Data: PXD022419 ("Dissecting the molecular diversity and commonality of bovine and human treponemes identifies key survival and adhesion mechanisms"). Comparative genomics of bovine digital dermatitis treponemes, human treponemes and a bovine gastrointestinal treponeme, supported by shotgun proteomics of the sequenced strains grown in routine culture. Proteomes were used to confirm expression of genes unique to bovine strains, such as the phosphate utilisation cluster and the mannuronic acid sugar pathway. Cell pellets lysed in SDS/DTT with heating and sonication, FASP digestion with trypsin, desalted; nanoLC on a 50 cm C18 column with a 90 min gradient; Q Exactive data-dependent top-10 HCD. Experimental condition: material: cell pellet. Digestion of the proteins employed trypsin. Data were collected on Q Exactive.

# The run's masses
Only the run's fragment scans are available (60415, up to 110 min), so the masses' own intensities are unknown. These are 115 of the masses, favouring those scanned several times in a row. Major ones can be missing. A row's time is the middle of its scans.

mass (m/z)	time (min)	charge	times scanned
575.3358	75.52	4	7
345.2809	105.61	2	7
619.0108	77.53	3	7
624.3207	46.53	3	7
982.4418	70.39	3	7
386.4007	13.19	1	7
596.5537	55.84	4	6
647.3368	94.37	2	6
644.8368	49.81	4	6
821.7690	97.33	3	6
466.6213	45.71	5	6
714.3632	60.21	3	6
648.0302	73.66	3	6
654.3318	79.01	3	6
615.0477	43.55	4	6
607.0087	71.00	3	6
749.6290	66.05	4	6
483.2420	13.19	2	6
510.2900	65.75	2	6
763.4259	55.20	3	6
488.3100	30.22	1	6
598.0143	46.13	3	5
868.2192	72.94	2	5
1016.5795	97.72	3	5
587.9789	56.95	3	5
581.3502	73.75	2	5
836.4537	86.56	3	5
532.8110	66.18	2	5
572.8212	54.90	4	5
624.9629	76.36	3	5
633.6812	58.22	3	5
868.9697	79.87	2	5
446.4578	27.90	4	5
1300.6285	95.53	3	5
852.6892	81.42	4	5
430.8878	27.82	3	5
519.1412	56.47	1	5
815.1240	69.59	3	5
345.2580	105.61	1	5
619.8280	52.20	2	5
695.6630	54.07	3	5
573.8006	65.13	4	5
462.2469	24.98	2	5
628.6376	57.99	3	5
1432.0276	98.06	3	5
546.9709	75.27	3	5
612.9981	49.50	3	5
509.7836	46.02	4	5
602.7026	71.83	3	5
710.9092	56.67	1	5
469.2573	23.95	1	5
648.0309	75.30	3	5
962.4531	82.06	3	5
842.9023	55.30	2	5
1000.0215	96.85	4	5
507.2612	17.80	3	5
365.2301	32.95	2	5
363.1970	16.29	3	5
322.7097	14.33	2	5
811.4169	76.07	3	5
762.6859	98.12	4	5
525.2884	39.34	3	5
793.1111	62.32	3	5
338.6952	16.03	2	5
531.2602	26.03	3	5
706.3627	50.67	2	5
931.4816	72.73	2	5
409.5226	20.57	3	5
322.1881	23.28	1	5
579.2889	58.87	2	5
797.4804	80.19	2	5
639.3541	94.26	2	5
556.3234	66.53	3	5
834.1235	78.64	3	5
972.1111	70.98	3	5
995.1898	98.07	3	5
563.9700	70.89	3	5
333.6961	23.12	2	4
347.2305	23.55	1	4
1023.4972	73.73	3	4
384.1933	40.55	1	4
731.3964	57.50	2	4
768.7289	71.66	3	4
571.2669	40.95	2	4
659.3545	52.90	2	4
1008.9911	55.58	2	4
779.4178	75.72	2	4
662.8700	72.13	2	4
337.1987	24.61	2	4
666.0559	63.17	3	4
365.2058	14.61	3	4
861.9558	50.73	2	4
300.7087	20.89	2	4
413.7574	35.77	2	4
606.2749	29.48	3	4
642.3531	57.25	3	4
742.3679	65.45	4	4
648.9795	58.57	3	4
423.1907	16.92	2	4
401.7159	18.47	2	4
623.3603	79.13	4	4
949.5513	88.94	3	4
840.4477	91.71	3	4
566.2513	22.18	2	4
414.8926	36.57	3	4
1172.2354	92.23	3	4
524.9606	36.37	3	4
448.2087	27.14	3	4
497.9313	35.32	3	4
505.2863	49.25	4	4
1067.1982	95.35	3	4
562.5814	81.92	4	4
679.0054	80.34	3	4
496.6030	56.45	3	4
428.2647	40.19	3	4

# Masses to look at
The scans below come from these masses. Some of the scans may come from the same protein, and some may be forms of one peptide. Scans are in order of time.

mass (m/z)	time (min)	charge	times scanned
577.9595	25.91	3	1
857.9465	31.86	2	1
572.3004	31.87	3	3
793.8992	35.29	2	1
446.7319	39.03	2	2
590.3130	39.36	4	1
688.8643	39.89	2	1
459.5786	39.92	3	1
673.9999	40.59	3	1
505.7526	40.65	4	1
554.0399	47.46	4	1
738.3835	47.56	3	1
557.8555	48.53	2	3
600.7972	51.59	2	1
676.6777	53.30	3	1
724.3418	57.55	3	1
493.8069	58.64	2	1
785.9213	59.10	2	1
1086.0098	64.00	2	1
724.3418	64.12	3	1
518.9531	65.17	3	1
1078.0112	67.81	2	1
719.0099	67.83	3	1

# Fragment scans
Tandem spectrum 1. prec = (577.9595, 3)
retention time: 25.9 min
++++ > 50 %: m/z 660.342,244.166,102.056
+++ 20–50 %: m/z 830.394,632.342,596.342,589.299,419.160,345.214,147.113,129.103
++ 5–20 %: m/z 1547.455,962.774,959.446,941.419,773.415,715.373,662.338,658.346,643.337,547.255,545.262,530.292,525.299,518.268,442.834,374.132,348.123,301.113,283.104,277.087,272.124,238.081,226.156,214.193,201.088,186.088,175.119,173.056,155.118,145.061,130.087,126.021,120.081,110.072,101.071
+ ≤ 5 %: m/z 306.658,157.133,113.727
Assignment: KIM(ox)EAAIEN(deam)GQNATPK (very likely)
Matched peaks: 244.166 is y2 | 660.342 is b6 | 102.056 is Imm-E | 129.103 is y1-H2O | 147.113 is y1 | 419.160 is int(M(ox)EAA) | 830.394 is y8 | 596.342 is b6-CH4SO | 632.342 is a6 | 345.214 is y3 | 589.299 is b5 | 277.087 is int(M(ox)E) | 226.156 is y2-H2O | 130.087 is y1-NH3 | 348.123 is int(M(ox)EA) | 301.113 is int(N(deam)GQ) | 518.268 is b4 | 941.419 is y9-H2O | 272.124 is int(EAA) | 715.373 is y7 | 773.415 is b7 | 530.292 is y5 | 658.346 is y6 | 186.088 is int(GQ) | 201.088 is int(EA) | 101.071 is Imm-Q | 959.446 is y9 | 145.061 is int(N(deam)G-CO) | 525.299 is b5-CH4SO | 173.056 is int(N(deam)G) | 214.193 is a2

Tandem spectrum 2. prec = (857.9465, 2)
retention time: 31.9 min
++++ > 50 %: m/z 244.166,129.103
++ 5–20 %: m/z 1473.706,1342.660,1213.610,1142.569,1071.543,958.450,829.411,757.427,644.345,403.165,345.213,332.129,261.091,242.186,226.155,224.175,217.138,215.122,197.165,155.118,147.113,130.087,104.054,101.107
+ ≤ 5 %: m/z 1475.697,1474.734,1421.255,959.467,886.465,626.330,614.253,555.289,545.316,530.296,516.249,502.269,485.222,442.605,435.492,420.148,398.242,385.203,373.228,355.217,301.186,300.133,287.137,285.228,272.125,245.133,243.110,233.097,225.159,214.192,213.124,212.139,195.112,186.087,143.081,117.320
Against scan 1, the neutral mass is about 16.98 Da lighter. Shared peaks include that scan's y1, y2, y3 and y5.
Assignment: KIMEAAIENGQNATPK (near certain)
Matched peaks: 129.103 is y1-H2O | 244.166 is y2 | 1142.569 is y11 | 958.450 is y9 | 332.129 is int(MEA) | 147.113 is y1 | 261.091 is int(ME) | 644.345 is b6 | 1071.543 is y10 | 829.411 is y8 | 226.155 is y2-H2O | 403.165 is int(MEAA) | 224.175 is b2-H2O | 1342.660 is y13 | 242.186 is b2 | 101.107 is a1 | 757.427 is b7 | 345.213 is y3 | 217.138 is int(IM-CO) | 104.054 is Imm-M | 1473.706 is y14 | 1213.610 is y12 | 130.087 is y1-NH3 | 530.296 is y5 | 355.217 is b3-H2O | 245.133 is int(IM) | 214.192 is a2 | 373.228 is b3 | 233.097 is int(ME-CO) | 886.465 is b8 | 502.269 is b4 | 186.087 is int(GQ) | 626.330 is b6-H2O | 272.125 is int(EAA) | 398.242 is y4-H2O | 555.289 is b5-H2O | 287.137 is int(NAT) | 143.081 is int(AA) | 225.159 is b2-NH3 | 243.110 is int(QN)

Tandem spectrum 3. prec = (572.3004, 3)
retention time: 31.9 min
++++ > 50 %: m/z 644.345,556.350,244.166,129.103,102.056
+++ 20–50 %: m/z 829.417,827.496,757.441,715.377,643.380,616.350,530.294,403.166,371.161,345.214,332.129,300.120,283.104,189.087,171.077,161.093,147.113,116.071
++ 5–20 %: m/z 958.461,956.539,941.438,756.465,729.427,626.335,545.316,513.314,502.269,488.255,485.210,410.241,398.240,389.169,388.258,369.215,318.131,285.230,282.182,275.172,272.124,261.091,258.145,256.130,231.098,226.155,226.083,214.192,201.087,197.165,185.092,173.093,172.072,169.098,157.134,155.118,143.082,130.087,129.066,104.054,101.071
Same neutral mass as scan 2, in a different charge state and at about the same time. The peaks in common include that scan's b4, b6, y1, y2, y3, y5, y8 and y9.
Assignment: KIMEAAIENGQNATPK (near certain)
Matched peaks: 244.166 is y2 | 644.345 is b6 | 129.103 is y1-H2O | 102.056 is Imm-E | 829.417 is y8 | 403.166 is int(MEAA) | 616.350 is a6 | 332.129 is int(MEA) | 147.113 is y1 | 530.294 is y5 | 715.377 is y7 | 345.214 is y3 | 226.155 is y2-H2O | 958.461 is y9 | 130.087 is y1-NH3 | 941.438 is y9-NH3 | 272.124 is int(EAA) | 214.192 is a2 | 398.240 is y4-H2O | 104.054 is Imm-M | 626.335 is b6-H2O | 502.269 is b4 | 101.071 is Imm-Q
Likely interfering peptide: STEALSPALQK (2+, m/z 572.82): 189.087 is b2 | 275.172 is y2 | 318.131 is b3 | 388.258 is y3 | 389.169 is b4 | 556.350 is y5 | 643.380 is y6 | 756.465 is y7 | 827.496 is y8 | 956.539 is y9

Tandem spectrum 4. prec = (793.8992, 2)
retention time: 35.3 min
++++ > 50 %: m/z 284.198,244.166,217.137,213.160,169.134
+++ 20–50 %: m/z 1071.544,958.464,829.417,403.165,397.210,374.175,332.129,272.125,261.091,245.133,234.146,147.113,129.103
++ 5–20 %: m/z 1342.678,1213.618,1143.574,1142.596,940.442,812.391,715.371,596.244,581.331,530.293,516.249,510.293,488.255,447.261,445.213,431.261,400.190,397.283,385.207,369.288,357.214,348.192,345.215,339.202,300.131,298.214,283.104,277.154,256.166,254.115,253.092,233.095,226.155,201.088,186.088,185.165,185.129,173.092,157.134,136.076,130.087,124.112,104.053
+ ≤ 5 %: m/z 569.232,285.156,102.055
Relative to scan 2, the neutral mass is about 128.09 Da lighter. Recurring here: scan 2's y1, y2, y3, y5, y8, y9, y10 and y12. Shifted by that mass: scan 2's b3 to 245.133 (b2 here), b4 to 374.175 (b3 here), b6 to 516.249 (b5 here).
Assignment: IMEAAIENGQNATPK (near certain)
Matched peaks: 217.137 is a2 | 244.166 is y2 | 332.129 is int(MEA) | 245.133 is b2 | 958.464 is y9 | 129.103 is y1-H2O | 829.417 is y8 | 374.175 is b3 | 1071.544 is y10 | 403.165 is int(MEAA) | 147.113 is y1 | 272.125 is int(EAA) | 345.215 is y3 | 104.053 is Imm-M | 1142.596 is y11 | 940.442 is y9-H2O | 385.207 is int(EAAI) | 530.293 is y5 | 715.371 is y7 | 1213.618 is y12 | 226.155 is y2-H2O | 130.087 is y1-NH3 | 516.249 is b5 | 300.131 is int(NGQ) | 256.166 is int(AAI) | 488.255 is a5 | 445.213 is b4 | 254.115 is int(EAA-H2O) | 812.391 is y8-NH3 | 102.055 is Imm-E

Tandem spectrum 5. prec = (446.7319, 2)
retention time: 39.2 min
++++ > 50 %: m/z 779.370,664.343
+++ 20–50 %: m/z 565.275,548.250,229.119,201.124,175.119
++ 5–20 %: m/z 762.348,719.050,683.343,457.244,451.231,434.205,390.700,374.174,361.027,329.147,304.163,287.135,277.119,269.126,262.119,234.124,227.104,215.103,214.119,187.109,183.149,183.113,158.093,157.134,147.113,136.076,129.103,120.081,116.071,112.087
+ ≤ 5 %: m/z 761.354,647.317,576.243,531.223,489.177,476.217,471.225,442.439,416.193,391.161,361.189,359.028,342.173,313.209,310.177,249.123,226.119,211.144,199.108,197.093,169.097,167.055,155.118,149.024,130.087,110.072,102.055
Assignment: IDVNFER (near certain)
Matched peaks: 779.370 is y6 | 664.343 is y5 | 175.119 is y1 | 565.275 is y4 | 201.124 is a2 | 229.119 is b2 | 548.250 is y4-NH3 | 120.081 is Imm-F | 451.231 is y3 | 187.109 is int(DV-CO) | 329.147 is int(DVN) | 214.119 is int(VN) | 434.205 is y3-NH3 | 287.135 is y2-NH3 | 158.093 is y1-NH3 | 234.124 is int(NF-CO) | 762.348 is y6-NH3 | 215.103 is int(DV) | 304.163 is y2 | 277.119 is int(FE) | 262.119 is int(NF) | 112.087 is Imm-R-NH3 | 361.189 is int(VNF) | 310.177 is b3-H2O | 102.055 is Imm-E | 647.317 is y5-NH3 | 249.123 is int(FE-CO) | 391.161 is int(NFE) | 761.354 is y6-H2O | 476.217 is int(DVNF)

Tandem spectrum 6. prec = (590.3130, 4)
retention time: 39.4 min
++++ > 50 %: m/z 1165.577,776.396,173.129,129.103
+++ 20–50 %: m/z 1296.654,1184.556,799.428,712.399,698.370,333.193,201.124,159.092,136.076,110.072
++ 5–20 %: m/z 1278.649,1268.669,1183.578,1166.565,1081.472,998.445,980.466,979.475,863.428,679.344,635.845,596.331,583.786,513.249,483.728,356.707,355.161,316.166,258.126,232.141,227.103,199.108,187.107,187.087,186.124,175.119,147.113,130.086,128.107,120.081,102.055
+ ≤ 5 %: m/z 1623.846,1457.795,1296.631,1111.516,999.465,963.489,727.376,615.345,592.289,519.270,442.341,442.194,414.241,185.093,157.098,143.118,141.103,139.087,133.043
Assignment: GKIDFHPETGTLVVSPEQM(ox)KK via the M+1 peak (near certain)
Matched peaks: 129.103 is y1-H2O | 776.396 is y6 | 1165.577 is b11-H2O | 712.399 is y6-CH4SO | 698.370 is b6 | 110.072 is Imm-H | 1296.654 is b12 | 799.428 is y7-CH4SO | 186.124 is b2 | 863.428 is y7 | 147.113 is y1 | 679.344 is y5 | 1268.669 is a12 | 130.086 is y1-NH3 | 1278.649 is b12-H2O | 120.081 is Imm-F | 583.786 is b11-NH3(2+) | 199.108 is b4-NH3(2+) | 355.161 is int(PEQ) | 102.055 is Imm-E | 1183.578 is b11 | 1166.565 is b11-NH3 | 513.249 is b9(2+) | 592.289 is b11(2+) | 963.489 is y17-H2O(2+) | 442.194 is int(SPEQ) | 615.345 is y5-CH4SO | 141.103 is b3-H2O(2+) | 414.241 is b4

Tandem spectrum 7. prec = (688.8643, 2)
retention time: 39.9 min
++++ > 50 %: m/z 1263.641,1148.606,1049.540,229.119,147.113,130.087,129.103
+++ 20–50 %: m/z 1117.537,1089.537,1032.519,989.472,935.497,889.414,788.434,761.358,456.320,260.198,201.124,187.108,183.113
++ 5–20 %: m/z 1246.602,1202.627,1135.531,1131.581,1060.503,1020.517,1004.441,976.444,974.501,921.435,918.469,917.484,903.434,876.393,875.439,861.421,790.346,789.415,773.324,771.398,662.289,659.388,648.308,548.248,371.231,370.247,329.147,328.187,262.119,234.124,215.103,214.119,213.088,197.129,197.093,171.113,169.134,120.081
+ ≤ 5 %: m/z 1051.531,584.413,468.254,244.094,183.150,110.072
Compared with scan 5, the neutral mass is about 484.26 Da heavier. Shared peaks include scan 5's b2. Shifted by that mass: scan 5's y1 to 659.388 (y5 here), y2 to 788.434 (y6 here), y3 to 935.497 (y7 here), y4 to 1049.540 (y8 here), y5 to 1148.606 (y9 here).
Assignment: IDVNFERDQIK (near certain)
Matched peaks: 1049.540 is y8 | 229.119 is b2 | 1148.606 is y9 | 147.113 is y1 | 130.087 is y1-NH3 | 1263.641 is y10 | 129.103 is y1-H2O | 1089.537 is a9 | 201.124 is a2 | 935.497 is y7 | 1117.537 is b9 | 989.472 is b8 | 187.108 is int(DV-CO) | 1032.519 is y8-NH3 | 788.434 is y6 | 260.198 is y2 | 214.119 is int(VN) | 659.388 is y5 | 120.081 is Imm-F | 1246.602 is y10-NH3 | 371.231 is y3-NH3 | 918.469 is y7-NH3 | 215.103 is int(DV) | 329.147 is int(DVN) | 771.398 is y6-NH3 | 234.124 is int(NF-CO) | 548.248 is int(FERD) | 1131.581 is y9-NH3 | 917.484 is y7-H2O | 370.247 is y3-H2O | 262.119 is int(NF) | 328.187 is b3 | 468.254 is y7(2+) | 244.094 is int(DQ)

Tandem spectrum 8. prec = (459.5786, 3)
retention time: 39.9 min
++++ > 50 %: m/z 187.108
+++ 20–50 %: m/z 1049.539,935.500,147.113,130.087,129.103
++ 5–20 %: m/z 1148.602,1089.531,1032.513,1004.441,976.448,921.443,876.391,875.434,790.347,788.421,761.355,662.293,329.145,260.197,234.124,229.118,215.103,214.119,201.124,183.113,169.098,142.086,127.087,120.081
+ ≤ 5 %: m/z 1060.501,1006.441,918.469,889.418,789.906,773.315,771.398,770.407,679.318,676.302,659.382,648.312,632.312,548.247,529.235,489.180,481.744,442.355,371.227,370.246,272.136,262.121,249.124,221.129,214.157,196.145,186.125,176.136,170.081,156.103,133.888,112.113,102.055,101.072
The same neutral mass as scan 7, in a different charge state and at about the same time. Shared peaks include scan 7's b2, y1, y2, y5, y6, y7, y8 and y9.
Assignment: IDVNFERDQIK (near certain)
Matched peaks: 1049.539 is y8 | 147.113 is y1 | 130.087 is y1-NH3 | 129.103 is y1-H2O | 935.500 is y7 | 201.124 is a2 | 1032.513 is y8-NH3 | 120.081 is Imm-F | 788.421 is y6 | 1148.602 is y9 | 229.118 is b2 | 260.197 is y2 | 329.145 is int(DVN) | 659.382 is y5 | 548.247 is int(FERD) | 370.246 is y3-H2O | 529.235 is int(ERDQ) | 918.469 is y7-NH3 | 771.398 is y6-NH3 | 371.227 is y3-NH3 | 770.407 is y6-H2O | 632.312 is y10(2+) | 102.055 is Imm-E | 101.072 is Imm-Q

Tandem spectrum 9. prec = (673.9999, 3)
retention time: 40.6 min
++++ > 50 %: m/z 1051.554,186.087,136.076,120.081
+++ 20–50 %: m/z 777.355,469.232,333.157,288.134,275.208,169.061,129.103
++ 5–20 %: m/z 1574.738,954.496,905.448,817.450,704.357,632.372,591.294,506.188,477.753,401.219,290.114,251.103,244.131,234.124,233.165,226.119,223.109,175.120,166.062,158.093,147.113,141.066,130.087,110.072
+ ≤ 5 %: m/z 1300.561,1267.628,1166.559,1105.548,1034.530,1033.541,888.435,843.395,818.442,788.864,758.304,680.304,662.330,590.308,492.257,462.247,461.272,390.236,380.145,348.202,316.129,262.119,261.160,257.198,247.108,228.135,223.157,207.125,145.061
Assignment: ANFLGSYTDPHINEADKK (near certain)
Matched peaks: 186.087 is b2 | 1051.554 is y9 | 120.081 is Imm-F | 136.076 is Imm-Y | 129.103 is y1-H2O | 333.157 is b3 | 169.061 is b2-NH3 | 275.208 is y2 | 704.357 is y6 | 233.165 is int(FL-CO) | 147.113 is y1 | 817.450 is y7 | 110.072 is Imm-H | 130.087 is y1-NH3 | 1574.738 is y14 | 477.753 is y8(2+) | 234.124 is int(NF-CO) | 954.496 is y8 | 223.109 is int(SY-CO) | 244.131 is int(DK) | 251.103 is int(SY) | 158.093 is a2 | 257.198 is y2-H2O | 261.160 is int(FL) | 1034.530 is y9-NH3 | 662.330 is int(PHINEA) | 316.129 is b3-NH3 | 380.145 is int(YTD) | 1267.628 is y11 | 590.308 is y5 | 462.247 is int(PHIN) | 145.061 is int(GS) | 228.135 is int(IN) | 1033.541 is y9-H2O | 461.272 is y4 | 262.119 is int(NF) | 390.236 is y3 | 348.202 is int(PHI)

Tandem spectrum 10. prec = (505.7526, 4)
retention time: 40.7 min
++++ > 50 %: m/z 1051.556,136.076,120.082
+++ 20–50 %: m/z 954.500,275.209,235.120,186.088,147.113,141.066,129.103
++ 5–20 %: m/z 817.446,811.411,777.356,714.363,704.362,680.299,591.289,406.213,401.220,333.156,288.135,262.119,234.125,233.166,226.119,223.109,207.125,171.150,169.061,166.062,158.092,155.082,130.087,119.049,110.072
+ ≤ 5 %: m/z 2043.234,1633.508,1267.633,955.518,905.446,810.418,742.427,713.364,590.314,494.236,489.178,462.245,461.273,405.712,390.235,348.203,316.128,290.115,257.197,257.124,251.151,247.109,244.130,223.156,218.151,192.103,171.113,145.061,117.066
Same neutral mass as scan 9, at another charge and at about the same time. Recurring here: that scan's y3, y4, y5, y6, y7, y8, y9 and y11.
Assignment: ANFLGSYTDPHINEADKK (near certain)
Matched peaks: 136.076 is Imm-Y | 1051.556 is y9 | 120.082 is Imm-F | 186.088 is b2 | 129.103 is y1-H2O | 235.120 is int(PH) | 954.500 is y8 | 275.209 is y2 | 147.113 is y1 | 169.061 is b2-NH3 | 817.446 is y7 | 110.072 is Imm-H | 130.087 is y1-NH3 | 333.156 is b3 | 704.362 is y6 | 207.125 is int(PH-CO) | 234.125 is int(NF-CO) | 591.289 is int(PHINE) | 262.119 is int(NF) | 158.092 is a2 | 348.203 is int(PHI) | 257.197 is y2-H2O | 145.061 is int(GS) | 223.156 is int(HI-CO) | 1267.633 is y11 | 171.113 is int(LG) | 244.130 is int(DK) | 251.151 is int(HI) | 462.245 is int(PHIN) | 390.235 is y3 | 316.128 is b3-NH3 | 461.273 is y4 | 494.236 is int(HINE) | 117.066 is int(GS-CO) | 590.314 is y5

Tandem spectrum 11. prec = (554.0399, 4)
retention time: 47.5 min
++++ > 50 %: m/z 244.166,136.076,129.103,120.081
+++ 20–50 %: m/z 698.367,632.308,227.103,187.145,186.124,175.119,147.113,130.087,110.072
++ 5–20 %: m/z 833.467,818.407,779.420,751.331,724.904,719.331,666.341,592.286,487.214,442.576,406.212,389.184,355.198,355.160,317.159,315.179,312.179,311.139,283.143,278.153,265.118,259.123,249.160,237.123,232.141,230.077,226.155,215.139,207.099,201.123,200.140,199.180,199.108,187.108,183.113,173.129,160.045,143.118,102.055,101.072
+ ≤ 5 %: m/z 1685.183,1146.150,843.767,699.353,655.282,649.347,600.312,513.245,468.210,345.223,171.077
Assignment: GKIDFHPETGTLVVSPEQMK (very likely)
Matched peaks: 129.103 is y1-H2O | 120.081 is Imm-F | 632.308 is y5 | 147.113 is y1 | 110.072 is Imm-H | 698.367 is b6 | 130.087 is y1-NH3 | 186.124 is b2 | 199.108 is b4-NH3(2+) | 355.160 is int(PEQ) | 102.055 is Imm-E | 101.072 is Imm-Q | 389.184 is y3-NH3 | 406.212 is y3 | 719.331 is y6 | 818.407 is y7 | 278.153 is y2 | 259.123 is y4-H2O(2+) | 592.286 is b11(2+) | 513.245 is int(IDFH)

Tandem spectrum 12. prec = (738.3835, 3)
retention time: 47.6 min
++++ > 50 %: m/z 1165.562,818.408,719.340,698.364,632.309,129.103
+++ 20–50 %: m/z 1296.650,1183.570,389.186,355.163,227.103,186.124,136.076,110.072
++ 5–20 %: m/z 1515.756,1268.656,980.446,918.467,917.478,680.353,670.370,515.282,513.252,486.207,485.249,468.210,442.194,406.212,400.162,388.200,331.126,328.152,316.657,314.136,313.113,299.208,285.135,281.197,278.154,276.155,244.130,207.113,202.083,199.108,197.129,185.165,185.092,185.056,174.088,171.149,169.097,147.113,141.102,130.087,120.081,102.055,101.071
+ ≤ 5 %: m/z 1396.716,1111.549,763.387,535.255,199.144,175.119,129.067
The same neutral mass as scan 11, at another charge and at about the same time. The peaks in common include that scan's b2, b6, y1, y2, y3, y5, y6 and y7.
Assignment: GKIDFHPETGTLVVSPEQMK (near certain)
Matched peaks: 129.103 is y1-H2O | 632.309 is y5 | 719.340 is y6 | 818.408 is y7 | 698.364 is b6 | 1165.562 is b11-H2O | 110.072 is Imm-H | 355.163 is int(PEQ) | 186.124 is b2 | 227.103 is int(PE) | 1183.570 is b11 | 1296.650 is b12 | 389.186 is y3-NH3 | 917.478 is y8 | 199.108 is b4-NH3(2+) | 442.194 is int(SPEQ) | 670.370 is a6 | 147.113 is y1 | 513.252 is b9(2+) | 406.212 is y3 | 130.087 is y1-NH3 | 388.200 is y3-H2O | 102.055 is Imm-E | 314.136 is int(SPE) | 120.081 is Imm-F | 400.162 is int(DFH) | 169.097 is b2-NH3 | 101.071 is Imm-Q | 278.154 is y2 | 316.657 is y5(2+) | 141.102 is b3-H2O(2+) | 328.152 is int(PET) | 299.208 is b3 | 1515.756 is y14 | 185.092 is int(SP) | 680.353 is b6-H2O | 171.149 is int(VV-CO) | 285.135 is int(FH) | 281.197 is b3-H2O | 199.144 is int(VV) | 535.255 is y4

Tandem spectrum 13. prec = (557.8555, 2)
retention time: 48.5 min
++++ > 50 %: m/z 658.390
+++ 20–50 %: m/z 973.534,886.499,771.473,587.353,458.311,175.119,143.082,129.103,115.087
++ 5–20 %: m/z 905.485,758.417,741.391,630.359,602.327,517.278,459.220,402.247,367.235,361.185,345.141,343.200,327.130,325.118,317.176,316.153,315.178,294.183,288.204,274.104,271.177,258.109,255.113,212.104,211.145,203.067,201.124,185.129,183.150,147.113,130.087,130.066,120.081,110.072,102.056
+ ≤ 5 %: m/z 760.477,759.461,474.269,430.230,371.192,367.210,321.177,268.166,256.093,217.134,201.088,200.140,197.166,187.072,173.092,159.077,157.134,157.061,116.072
Assignment: KINPLGVVFK (toss-up)
Matched peaks: 129.103 is y1-H2O | 120.081 is Imm-F | 147.113 is y1 | 130.087 is y1-NH3 | 294.183 is y2
Likely interfering peptide: AASDIAEGLIR (2+, m/z 558.31): 143.082 is b2 | 175.119 is y1 | 288.204 is y2 | 345.141 is b4 | 458.311 is y4 | 587.353 is y5 | 658.390 is y6 | 771.473 is y7 | 886.499 is y8 | 973.534 is y9

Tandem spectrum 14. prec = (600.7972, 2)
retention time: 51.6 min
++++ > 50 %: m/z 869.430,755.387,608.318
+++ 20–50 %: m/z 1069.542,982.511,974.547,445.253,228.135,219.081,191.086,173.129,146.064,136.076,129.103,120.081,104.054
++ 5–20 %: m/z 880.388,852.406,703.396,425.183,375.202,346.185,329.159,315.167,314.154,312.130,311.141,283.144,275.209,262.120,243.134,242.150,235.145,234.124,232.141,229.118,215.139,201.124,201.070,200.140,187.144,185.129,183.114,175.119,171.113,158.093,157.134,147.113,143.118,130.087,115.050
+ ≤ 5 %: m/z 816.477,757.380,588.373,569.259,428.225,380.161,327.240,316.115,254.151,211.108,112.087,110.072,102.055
Assignment: MSINFYVNGR (near certain)
Matched peaks: 869.430 is y7 | 608.318 is y5 | 755.387 is y6 | 445.253 is y4 | 104.054 is Imm-M | 136.076 is Imm-Y | 1069.542 is y9 | 191.086 is a2 | 219.081 is b2 | 120.081 is Imm-F | 173.129 is int(SI-CO) | 982.511 is y8 | 228.135 is int(IN) | 175.119 is y1 | 201.070 is b2-H2O | 346.185 is y3 | 852.406 is y7-NH3 | 234.124 is int(NF-CO) | 425.183 is int(NFY) | 329.159 is y3-NH3 | 314.154 is b3-H2O | 262.120 is int(NF) | 201.124 is int(SI) | 315.167 is int(SIN) | 232.141 is y2 | 158.093 is y1-NH3 | 311.141 is int(FY) | 183.114 is int(SI-H2O) | 200.140 is int(IN-CO) | 375.202 is int(INF) | 283.144 is int(FY-CO) | 112.087 is Imm-R-NH3 | 428.225 is y4-NH3

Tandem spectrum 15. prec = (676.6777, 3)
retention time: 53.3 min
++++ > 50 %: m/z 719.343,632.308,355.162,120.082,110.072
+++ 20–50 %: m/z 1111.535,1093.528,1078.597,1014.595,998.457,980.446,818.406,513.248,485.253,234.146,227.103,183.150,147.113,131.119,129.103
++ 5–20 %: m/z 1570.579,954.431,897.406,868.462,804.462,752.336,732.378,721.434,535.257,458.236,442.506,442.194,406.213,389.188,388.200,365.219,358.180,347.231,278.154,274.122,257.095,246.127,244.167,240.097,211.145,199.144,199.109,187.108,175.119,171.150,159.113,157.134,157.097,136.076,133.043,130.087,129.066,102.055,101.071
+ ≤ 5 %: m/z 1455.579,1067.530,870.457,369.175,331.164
Relative to scan 12, this peptide measures about 185.12 Da lighter. Shared peaks include that scan's y1, y2, y3, y4, y5, y6 and y7. Shifted by that mass: scan 12's b6 to 513.248 (b4 here), b11 to 998.457 (b9 here), b12 to 1111.535 (b10 here).
Assignment: IDFHPETGTLVVSPEQMK (near certain)
Matched peaks: 632.308 is y5 | 719.343 is y6 | 120.082 is Imm-F | 110.072 is Imm-H | 355.162 is int(PEQ) | 980.446 is b9-H2O | 998.457 is b9 | 818.406 is y7 | 513.248 is b4 | 129.103 is y1-H2O | 1111.535 is b10 | 485.253 is a4 | 147.113 is y1 | 1093.528 is b10-H2O | 227.103 is int(PE) | 171.150 is int(VV-CO) | 130.087 is y1-NH3 | 389.188 is y3-NH3 | 388.200 is y3-H2O | 199.109 is int(PE-CO) | 406.213 is y3 | 442.194 is int(SPEQ) | 101.071 is Imm-Q | 358.180 is b3-H2O | 278.154 is y2 | 102.055 is Imm-E | 159.113 is int(VS-CO) | 897.406 is b8 | 187.108 is int(VS) | 535.257 is y4 | 199.144 is int(VV)

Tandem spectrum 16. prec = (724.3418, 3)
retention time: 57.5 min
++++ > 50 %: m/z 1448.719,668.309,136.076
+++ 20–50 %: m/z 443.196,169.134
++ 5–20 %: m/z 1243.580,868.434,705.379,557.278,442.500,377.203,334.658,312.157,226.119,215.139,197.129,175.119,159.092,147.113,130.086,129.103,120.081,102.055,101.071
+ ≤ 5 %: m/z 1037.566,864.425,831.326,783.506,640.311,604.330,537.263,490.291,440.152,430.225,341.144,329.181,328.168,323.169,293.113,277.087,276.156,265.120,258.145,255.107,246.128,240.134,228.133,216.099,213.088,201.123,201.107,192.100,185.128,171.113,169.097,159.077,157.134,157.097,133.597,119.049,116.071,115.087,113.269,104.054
Assignment: MPVDPQPVYEM(ox)YTNLTEK (near certain)
Matched peaks: 136.076 is Imm-Y | 668.309 is b6 | 443.196 is b4 | 129.103 is y1-H2O | 312.157 is int(PVD) | 868.434 is y7 | 147.113 is y1 | 102.055 is Imm-E | 377.203 is y3 | 130.086 is y1-NH3 | 101.071 is Imm-Q | 705.379 is y6 | 1243.580 is y10-CH4SO | 604.330 is y5 | 640.311 is a6 | 104.054 is Imm-M | 864.425 is b8 | 329.181 is int(TNL) | 490.291 is y4 | 328.168 is b3 | 276.156 is y2 | 323.169 is int(PQP) | 341.144 is int(DPQ) | 537.263 is int(PVDPQ) | 258.145 is y2-H2O | 201.107 is a2 | 440.152 is int(YEM(ox))

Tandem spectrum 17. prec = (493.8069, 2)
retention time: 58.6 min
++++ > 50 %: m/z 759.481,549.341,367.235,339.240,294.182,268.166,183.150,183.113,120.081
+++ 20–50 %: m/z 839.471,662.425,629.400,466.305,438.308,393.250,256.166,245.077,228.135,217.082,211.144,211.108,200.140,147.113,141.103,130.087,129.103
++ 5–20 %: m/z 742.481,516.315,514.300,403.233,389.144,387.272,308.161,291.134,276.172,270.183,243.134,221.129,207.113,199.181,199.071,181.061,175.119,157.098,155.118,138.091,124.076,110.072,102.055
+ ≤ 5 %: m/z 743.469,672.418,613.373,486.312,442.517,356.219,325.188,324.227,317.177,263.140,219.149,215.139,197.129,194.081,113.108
Assignment: INPLGVVFK (near certain)
Matched peaks: 367.235 is int(PLGV) | 268.166 is int(PLG) | 759.481 is y7 | 294.182 is y2 | 549.341 is y5 | 120.081 is Imm-F | 129.103 is y1-H2O | 147.113 is y1 | 393.250 is y3 | 211.108 is b2-NH3 | 228.135 is b2 | 256.166 is int(GVV) | 466.305 is int(PLGVV) | 662.425 is y6 | 130.087 is y1-NH3 | 200.140 is a2 | 270.183 is int(LGV) | 276.172 is y2-H2O | 403.233 is int(GVVF) | 308.161 is b3-NH3 | 613.373 is int(PLGVVF) | 325.188 is b3

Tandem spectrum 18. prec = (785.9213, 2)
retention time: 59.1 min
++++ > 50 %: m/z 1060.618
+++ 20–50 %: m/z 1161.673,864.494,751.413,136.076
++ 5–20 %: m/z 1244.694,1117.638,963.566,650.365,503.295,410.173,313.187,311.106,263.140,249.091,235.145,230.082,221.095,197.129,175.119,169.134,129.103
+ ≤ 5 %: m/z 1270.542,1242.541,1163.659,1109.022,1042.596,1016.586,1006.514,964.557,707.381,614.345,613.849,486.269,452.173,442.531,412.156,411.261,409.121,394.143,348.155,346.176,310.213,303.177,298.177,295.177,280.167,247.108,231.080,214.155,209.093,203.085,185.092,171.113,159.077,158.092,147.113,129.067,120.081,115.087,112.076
Assignment: VYM(ox)TPVITFGTGLR (near certain)
Matched peaks: 1060.618 is y10 | 136.076 is Imm-Y | 864.494 is y8 | 1161.673 is y11 | 751.413 is y7 | 235.145 is a2 | 263.140 is b2 | 175.119 is y1 | 197.129 is int(PV) | 650.365 is y6 | 169.134 is int(PV-CO) | 963.566 is y9 | 410.173 is b3 | 503.295 is y5 | 249.091 is int(M(ox)T) | 311.106 is int(YM(ox)) | 221.095 is int(M(ox)T-CO) | 120.081 is Imm-F | 346.176 is b3-CH4SO | 310.213 is int(PVI) | 280.167 is int(TPV-H2O) | 158.092 is y1-NH3 | 231.080 is int(M(ox)T-H2O) | 412.156 is int(YM(ox)T) | 298.177 is int(TPV) | 394.143 is int(YM(ox)T-H2O) | 486.269 is y5-NH3 | 171.113 is int(GL) | 411.261 is int(TPVI) | 159.077 is int(GT)

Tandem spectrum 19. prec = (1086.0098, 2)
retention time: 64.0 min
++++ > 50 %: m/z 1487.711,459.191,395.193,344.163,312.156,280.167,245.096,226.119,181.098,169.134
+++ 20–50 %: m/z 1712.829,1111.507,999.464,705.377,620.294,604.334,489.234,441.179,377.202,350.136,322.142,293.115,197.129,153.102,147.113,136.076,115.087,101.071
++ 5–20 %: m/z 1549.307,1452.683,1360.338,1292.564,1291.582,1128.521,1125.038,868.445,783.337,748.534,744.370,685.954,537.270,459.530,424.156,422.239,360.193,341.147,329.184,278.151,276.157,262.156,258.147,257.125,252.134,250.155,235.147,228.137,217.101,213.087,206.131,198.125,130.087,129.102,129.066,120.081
Same neutral mass as scan 16, in a different charge state, but 6 min later. A modification may sit on another residue here, which would move the fragments between the two sites. The peaks in common include that scan's y1, y2, y3, y5, y6 and y7.
Assignment: M(ox)PVDPQPVYEMYTNLTEK (near certain)
Matched peaks: 395.193 is b4-CH4SO | 280.167 is b3-CH4SO | 181.098 is b2-CH4SO | 245.096 is b2 | 344.163 is b3 | 1487.711 is y12 | 312.156 is int(PVD) | 459.191 is b4 | 705.377 is y6 | 136.076 is Imm-Y | 999.464 is y8 | 377.202 is y3 | 1712.829 is y14 | 147.113 is y1 | 101.071 is Imm-Q | 489.234 is int(PVYE) | 441.179 is b4-H2O | 1111.507 is y9-NH3 | 604.334 is y5 | 868.445 is y7 | 341.147 is int(DPQ) | 422.239 is int(PQPV) | 1291.582 is y10 | 424.156 is int(YEM) | 783.337 is int(PVYEMY) | 129.102 is y1-H2O | 537.270 is int(PVDPQ) | 1128.521 is y9 | 258.147 is y2-H2O | 217.101 is a2 | 360.193 is int(PVY) | 329.184 is int(TNL) | 276.157 is y2 | 744.370 is y12(2+) | 130.087 is y1-NH3

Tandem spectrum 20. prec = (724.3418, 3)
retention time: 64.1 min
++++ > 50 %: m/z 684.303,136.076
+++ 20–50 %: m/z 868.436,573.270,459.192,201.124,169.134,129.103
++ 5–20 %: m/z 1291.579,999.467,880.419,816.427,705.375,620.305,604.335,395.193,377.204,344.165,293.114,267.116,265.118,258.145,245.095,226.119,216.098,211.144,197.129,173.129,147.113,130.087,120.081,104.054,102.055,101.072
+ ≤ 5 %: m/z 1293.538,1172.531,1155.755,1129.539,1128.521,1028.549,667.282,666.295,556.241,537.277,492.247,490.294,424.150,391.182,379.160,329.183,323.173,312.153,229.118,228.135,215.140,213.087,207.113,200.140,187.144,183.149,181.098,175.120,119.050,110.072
Same precursor as scan 16, but 7 min later. A modification may sit on another residue here, which would move the fragments between the two sites. Recurring here: that scan's y1, y3, y4, y5, y6 and y7.
Assignment: M(ox)PVDPQPVYEMYTNLTEK (near certain)
Matched peaks: 684.303 is b6 | 136.076 is Imm-Y | 169.134 is int(PV-CO) | 459.192 is b4 | 129.103 is y1-H2O | 868.436 is y7 | 293.114 is int(YE) | 705.375 is y6 | 226.119 is int(PQ) | 377.204 is y3 | 265.118 is int(YT) | 147.113 is y1 | 880.419 is b8 | 620.305 is b6-CH4SO | 344.165 is b3 | 197.129 is int(PV) | 395.193 is b4-CH4SO | 258.145 is y2-H2O | 104.054 is Imm-M | 216.098 is int(TN) | 1291.579 is y10 | 245.095 is b2 | 130.087 is y1-NH3 | 101.072 is Imm-Q | 999.467 is y8 | 604.335 is y5 | 816.427 is b8-CH4SO | 102.055 is Imm-E | 1128.521 is y9 | 379.160 is int(YTN) | 667.282 is b6-NH3 | 228.135 is int(NL) | 312.153 is int(PVD) | 490.294 is y4 | 329.183 is int(TNL) | 1172.531 is b10 | 200.140 is int(NL-CO) | 556.241 is b5 | 323.173 is int(PQP) | 181.098 is b2-CH4SO | 187.144 is int(LT-CO) | 213.087 is int(DP) | 492.247 is b5-CH4SO | 215.140 is int(LT) | 666.295 is b6-H2O

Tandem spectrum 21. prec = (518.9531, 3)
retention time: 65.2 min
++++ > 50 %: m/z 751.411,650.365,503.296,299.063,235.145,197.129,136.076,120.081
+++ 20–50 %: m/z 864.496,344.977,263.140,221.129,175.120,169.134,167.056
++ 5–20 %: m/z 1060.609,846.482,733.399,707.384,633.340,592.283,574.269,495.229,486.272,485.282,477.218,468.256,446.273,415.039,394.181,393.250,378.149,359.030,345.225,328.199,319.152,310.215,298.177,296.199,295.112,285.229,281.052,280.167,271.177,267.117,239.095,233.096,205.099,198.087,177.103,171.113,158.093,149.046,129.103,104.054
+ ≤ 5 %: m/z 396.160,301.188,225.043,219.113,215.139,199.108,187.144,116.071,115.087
Relative to scan 18, the neutral mass is about 15.99 Da lighter. The peaks in common include scan 18's b2, y1, y5, y6, y7 and y8. Moved by the same mass: that scan's b3 to 394.181.
Assignment: VYMTPVITFGTGLR (near certain)
Matched peaks: 120.081 is Imm-F | 503.296 is y5 | 751.411 is y7 | 136.076 is Imm-Y | 650.365 is y6 | 235.145 is a2 | 197.129 is int(PV) | 169.134 is int(PV-CO) | 263.140 is b2 | 175.120 is y1 | 864.496 is y8 | 205.099 is int(FG) | 495.229 is b4 | 446.273 is y4 | 158.093 is y1-NH3 | 233.096 is int(MT) | 345.225 is y3 | 486.272 is y5-NH3 | 310.215 is int(PVI) | 298.177 is int(TPV) | 846.482 is y8-H2O | 328.199 is y3-NH3 | 394.181 is b3 | 280.167 is int(TPV-H2O) | 104.054 is Imm-M | 295.112 is int(YM) | 267.117 is int(YM-CO) | 592.283 is b5 | 733.399 is y7-H2O | 485.282 is y5-H2O | 171.113 is int(GL) | 271.177 is y2-NH3 | 177.103 is int(FG-CO) | 633.340 is y6-NH3 | 378.149 is int(YMT-H2O) | 477.218 is b4-H2O | 574.269 is b5-H2O | 396.160 is int(YMT) | 215.139 is int(IT) | 187.144 is int(IT-CO) | 199.108 is int(TP)

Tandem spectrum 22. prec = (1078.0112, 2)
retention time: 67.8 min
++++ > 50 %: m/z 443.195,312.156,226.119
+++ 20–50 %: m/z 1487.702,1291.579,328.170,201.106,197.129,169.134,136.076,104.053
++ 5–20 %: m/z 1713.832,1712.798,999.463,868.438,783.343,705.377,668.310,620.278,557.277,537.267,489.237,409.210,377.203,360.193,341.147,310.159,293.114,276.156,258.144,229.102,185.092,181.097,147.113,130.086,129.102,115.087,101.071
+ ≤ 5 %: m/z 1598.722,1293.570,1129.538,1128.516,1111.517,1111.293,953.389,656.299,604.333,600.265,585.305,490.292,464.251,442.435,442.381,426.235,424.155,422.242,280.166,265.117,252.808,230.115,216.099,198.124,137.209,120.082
Relative to scan 16, this peptide measures about 16.00 Da lighter. Shared peaks include that scan's b6, y1, y2, y3, y4, y5, y6 and y7.
Assignment: MPVDPQPVYEMYTNLTEK (near certain)
Matched peaks: 312.156 is int(PVD) | 226.119 is int(PQ) | 443.195 is b4 | 1487.702 is y12 | 328.170 is b3 | 169.134 is int(PV-CO) | 197.129 is int(PV) | 104.053 is Imm-M | 201.106 is a2 | 136.076 is Imm-Y | 1291.579 is y10 | 229.102 is b2 | 489.237 is int(PVYE) | 377.203 is y3 | 705.377 is y6 | 620.278 is int(PVYEM) | 101.071 is Imm-Q | 310.159 is b3-H2O | 868.438 is y7 | 129.102 is y1-H2O | 147.113 is y1 | 537.267 is int(PVDPQ) | 668.310 is b6 | 999.463 is y8 | 293.114 is int(YE) | 130.086 is y1-NH3 | 783.343 is int(PVYEMY) | 341.147 is int(DPQ) | 1712.798 is y14 | 276.156 is y2 | 409.210 is int(PVDP) | 360.193 is int(PVY) | 258.144 is y2-H2O | 1111.517 is y9-NH3 | 1128.516 is y9 | 1598.722 is y13-NH3 | 422.242 is int(PQPV) | 490.292 is y4 | 585.305 is int(PQPVY) | 216.099 is int(TN) | 265.117 is int(YT) | 424.155 is int(YEM) | 604.333 is y5 | 198.124 is int(PQ-CO)

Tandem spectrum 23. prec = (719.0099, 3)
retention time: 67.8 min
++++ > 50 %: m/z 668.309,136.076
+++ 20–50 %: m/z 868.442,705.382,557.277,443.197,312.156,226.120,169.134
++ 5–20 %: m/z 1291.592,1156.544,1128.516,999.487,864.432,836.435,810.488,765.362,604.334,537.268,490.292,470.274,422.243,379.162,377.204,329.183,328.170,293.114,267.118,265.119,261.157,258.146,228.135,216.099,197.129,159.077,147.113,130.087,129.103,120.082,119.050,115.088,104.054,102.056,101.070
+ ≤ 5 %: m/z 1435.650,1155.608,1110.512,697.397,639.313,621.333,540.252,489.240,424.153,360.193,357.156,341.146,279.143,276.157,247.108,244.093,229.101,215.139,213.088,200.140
The same neutral mass as scan 22, at another charge and at about the same time. Recurring here: that scan's y2, y3, y4, y5, y6, y7, y9 and y10.
Assignment: MPVDPQPVYEMYTNLTEK (near certain)
Matched peaks: 668.309 is b6 | 136.076 is Imm-Y | 169.134 is int(PV-CO) | 443.197 is b4 | 226.120 is int(PQ) | 705.382 is y6 | 312.156 is int(PVD) | 868.442 is y7 | 104.054 is Imm-M | 293.114 is int(YE) | 377.204 is y3 | 537.268 is int(PVDPQ) | 999.487 is y8 | 864.432 is b8 | 197.129 is int(PV) | 265.119 is int(YT) | 422.243 is int(PQPV) | 147.113 is y1 | 604.334 is y5 | 216.099 is int(TN) | 102.056 is Imm-E | 328.170 is b3 | 490.292 is y4 | 129.103 is y1-H2O | 765.362 is b7 | 1128.516 is y9 | 1156.544 is b10 | 379.162 is int(YTN) | 1291.592 is y10 | 329.183 is int(TNL) | 258.146 is y2-H2O | 130.087 is y1-NH3 | 101.070 is Imm-Q | 836.435 is a8 | 228.135 is int(NL) | 540.252 is b5 | 276.157 is y2 | 215.139 is int(LT) | 424.153 is int(YEM) | 341.146 is int(DPQ) | 360.193 is int(PVY) | 200.140 is int(NL-CO) | 229.101 is b2 | 1110.512 is y9-H2O | 213.088 is int(DP) | 247.108 is int(YT-H2O)

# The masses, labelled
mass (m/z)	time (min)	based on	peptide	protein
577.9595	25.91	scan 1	KIM(ox)EAAIEN(deam)GQNATPK	Outer membrane protein beta-barrel domain-containing protein (A0AAE6M798)
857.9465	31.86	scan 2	KIMEAAIENGQNATPK	Outer membrane protein beta-barrel domain-containing protein (A0AAE6M798)
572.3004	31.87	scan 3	KIMEAAIENGQNATPK	Outer membrane protein beta-barrel domain-containing protein (A0AAE6M798)
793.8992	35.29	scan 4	IMEAAIENGQNATPK	Outer membrane protein beta-barrel domain-containing protein (A0AAE6M798)
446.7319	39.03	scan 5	IDVNFER	Outer membrane protein beta-barrel domain-containing protein (A0AAE6M798)
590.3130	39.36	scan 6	GKIDFHPETGTLVVSPEQM(ox)KK via the M+1 peak	Outer membrane protein beta-barrel domain-containing protein (A0AAE6M798)
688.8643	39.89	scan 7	IDVNFERDQIK	Outer membrane protein beta-barrel domain-containing protein (A0AAE6M798)
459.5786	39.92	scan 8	IDVNFERDQIK	Outer membrane protein beta-barrel domain-containing protein (A0AAE6M798)
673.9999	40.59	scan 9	ANFLGSYTDPHINEADKK	Outer membrane protein beta-barrel domain-containing protein (A0AAE6M798)
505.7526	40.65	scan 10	ANFLGSYTDPHINEADKK	Outer membrane protein beta-barrel domain-containing protein (A0AAE6M798)
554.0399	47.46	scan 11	GKIDFHPETGTLVVSPEQMK	Outer membrane protein beta-barrel domain-containing protein (A0AAE6M798)
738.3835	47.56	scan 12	GKIDFHPETGTLVVSPEQMK	Outer membrane protein beta-barrel domain-containing protein (A0AAE6M798)
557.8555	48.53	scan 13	KINPLGVVFK (uncertain)	Outer membrane protein beta-barrel domain-containing protein (A0AAE6M798), if the peptide is right
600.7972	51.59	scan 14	MSINFYVNGR	Outer membrane protein beta-barrel domain-containing protein (A0AAE6M798)
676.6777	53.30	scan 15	IDFHPETGTLVVSPEQMK	Outer membrane protein beta-barrel domain-containing protein (A0AAE6M798)
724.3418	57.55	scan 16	MPVDPQPVYEM(ox)YTNLTEK	Outer membrane protein beta-barrel domain-containing protein (A0AAE6M798)
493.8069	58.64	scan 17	INPLGVVFK	Outer membrane protein beta-barrel domain-containing protein (A0AAE6M798)
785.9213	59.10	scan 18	VYM(ox)TPVITFGTGLR	Outer membrane protein beta-barrel domain-containing protein (A0AAE6M798)
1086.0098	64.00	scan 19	M(ox)PVDPQPVYEMYTNLTEK	Outer membrane protein beta-barrel domain-containing protein (A0AAE6M798)
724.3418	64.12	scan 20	M(ox)PVDPQPVYEMYTNLTEK	Outer membrane protein beta-barrel domain-containing protein (A0AAE6M798)
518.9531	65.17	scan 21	VYMTPVITFGTGLR	Outer membrane protein beta-barrel domain-containing protein (A0AAE6M798)
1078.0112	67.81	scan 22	MPVDPQPVYEMYTNLTEK	Outer membrane protein beta-barrel domain-containing protein (A0AAE6M798)
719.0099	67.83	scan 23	MPVDPQPVYEMYTNLTEK	Outer membrane protein beta-barrel domain-containing protein (A0AAE6M798)

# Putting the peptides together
- Scans 1, 2, 3, 4, 5, 6, 7, 8, 9, 10, 11, 12, 14, 15, 16, 17, 18, 19, 20, 21, 22 and 23: 12 peptides of Outer membrane protein beta-barrel domain-containing protein (FUT82_05695, A0AAE6M798, Treponema phagedenis). These scans cover residues 33-50, 124-137, 145-172, 183-212 and 248-274 of its 293 residues. Scan 13 may belong here too.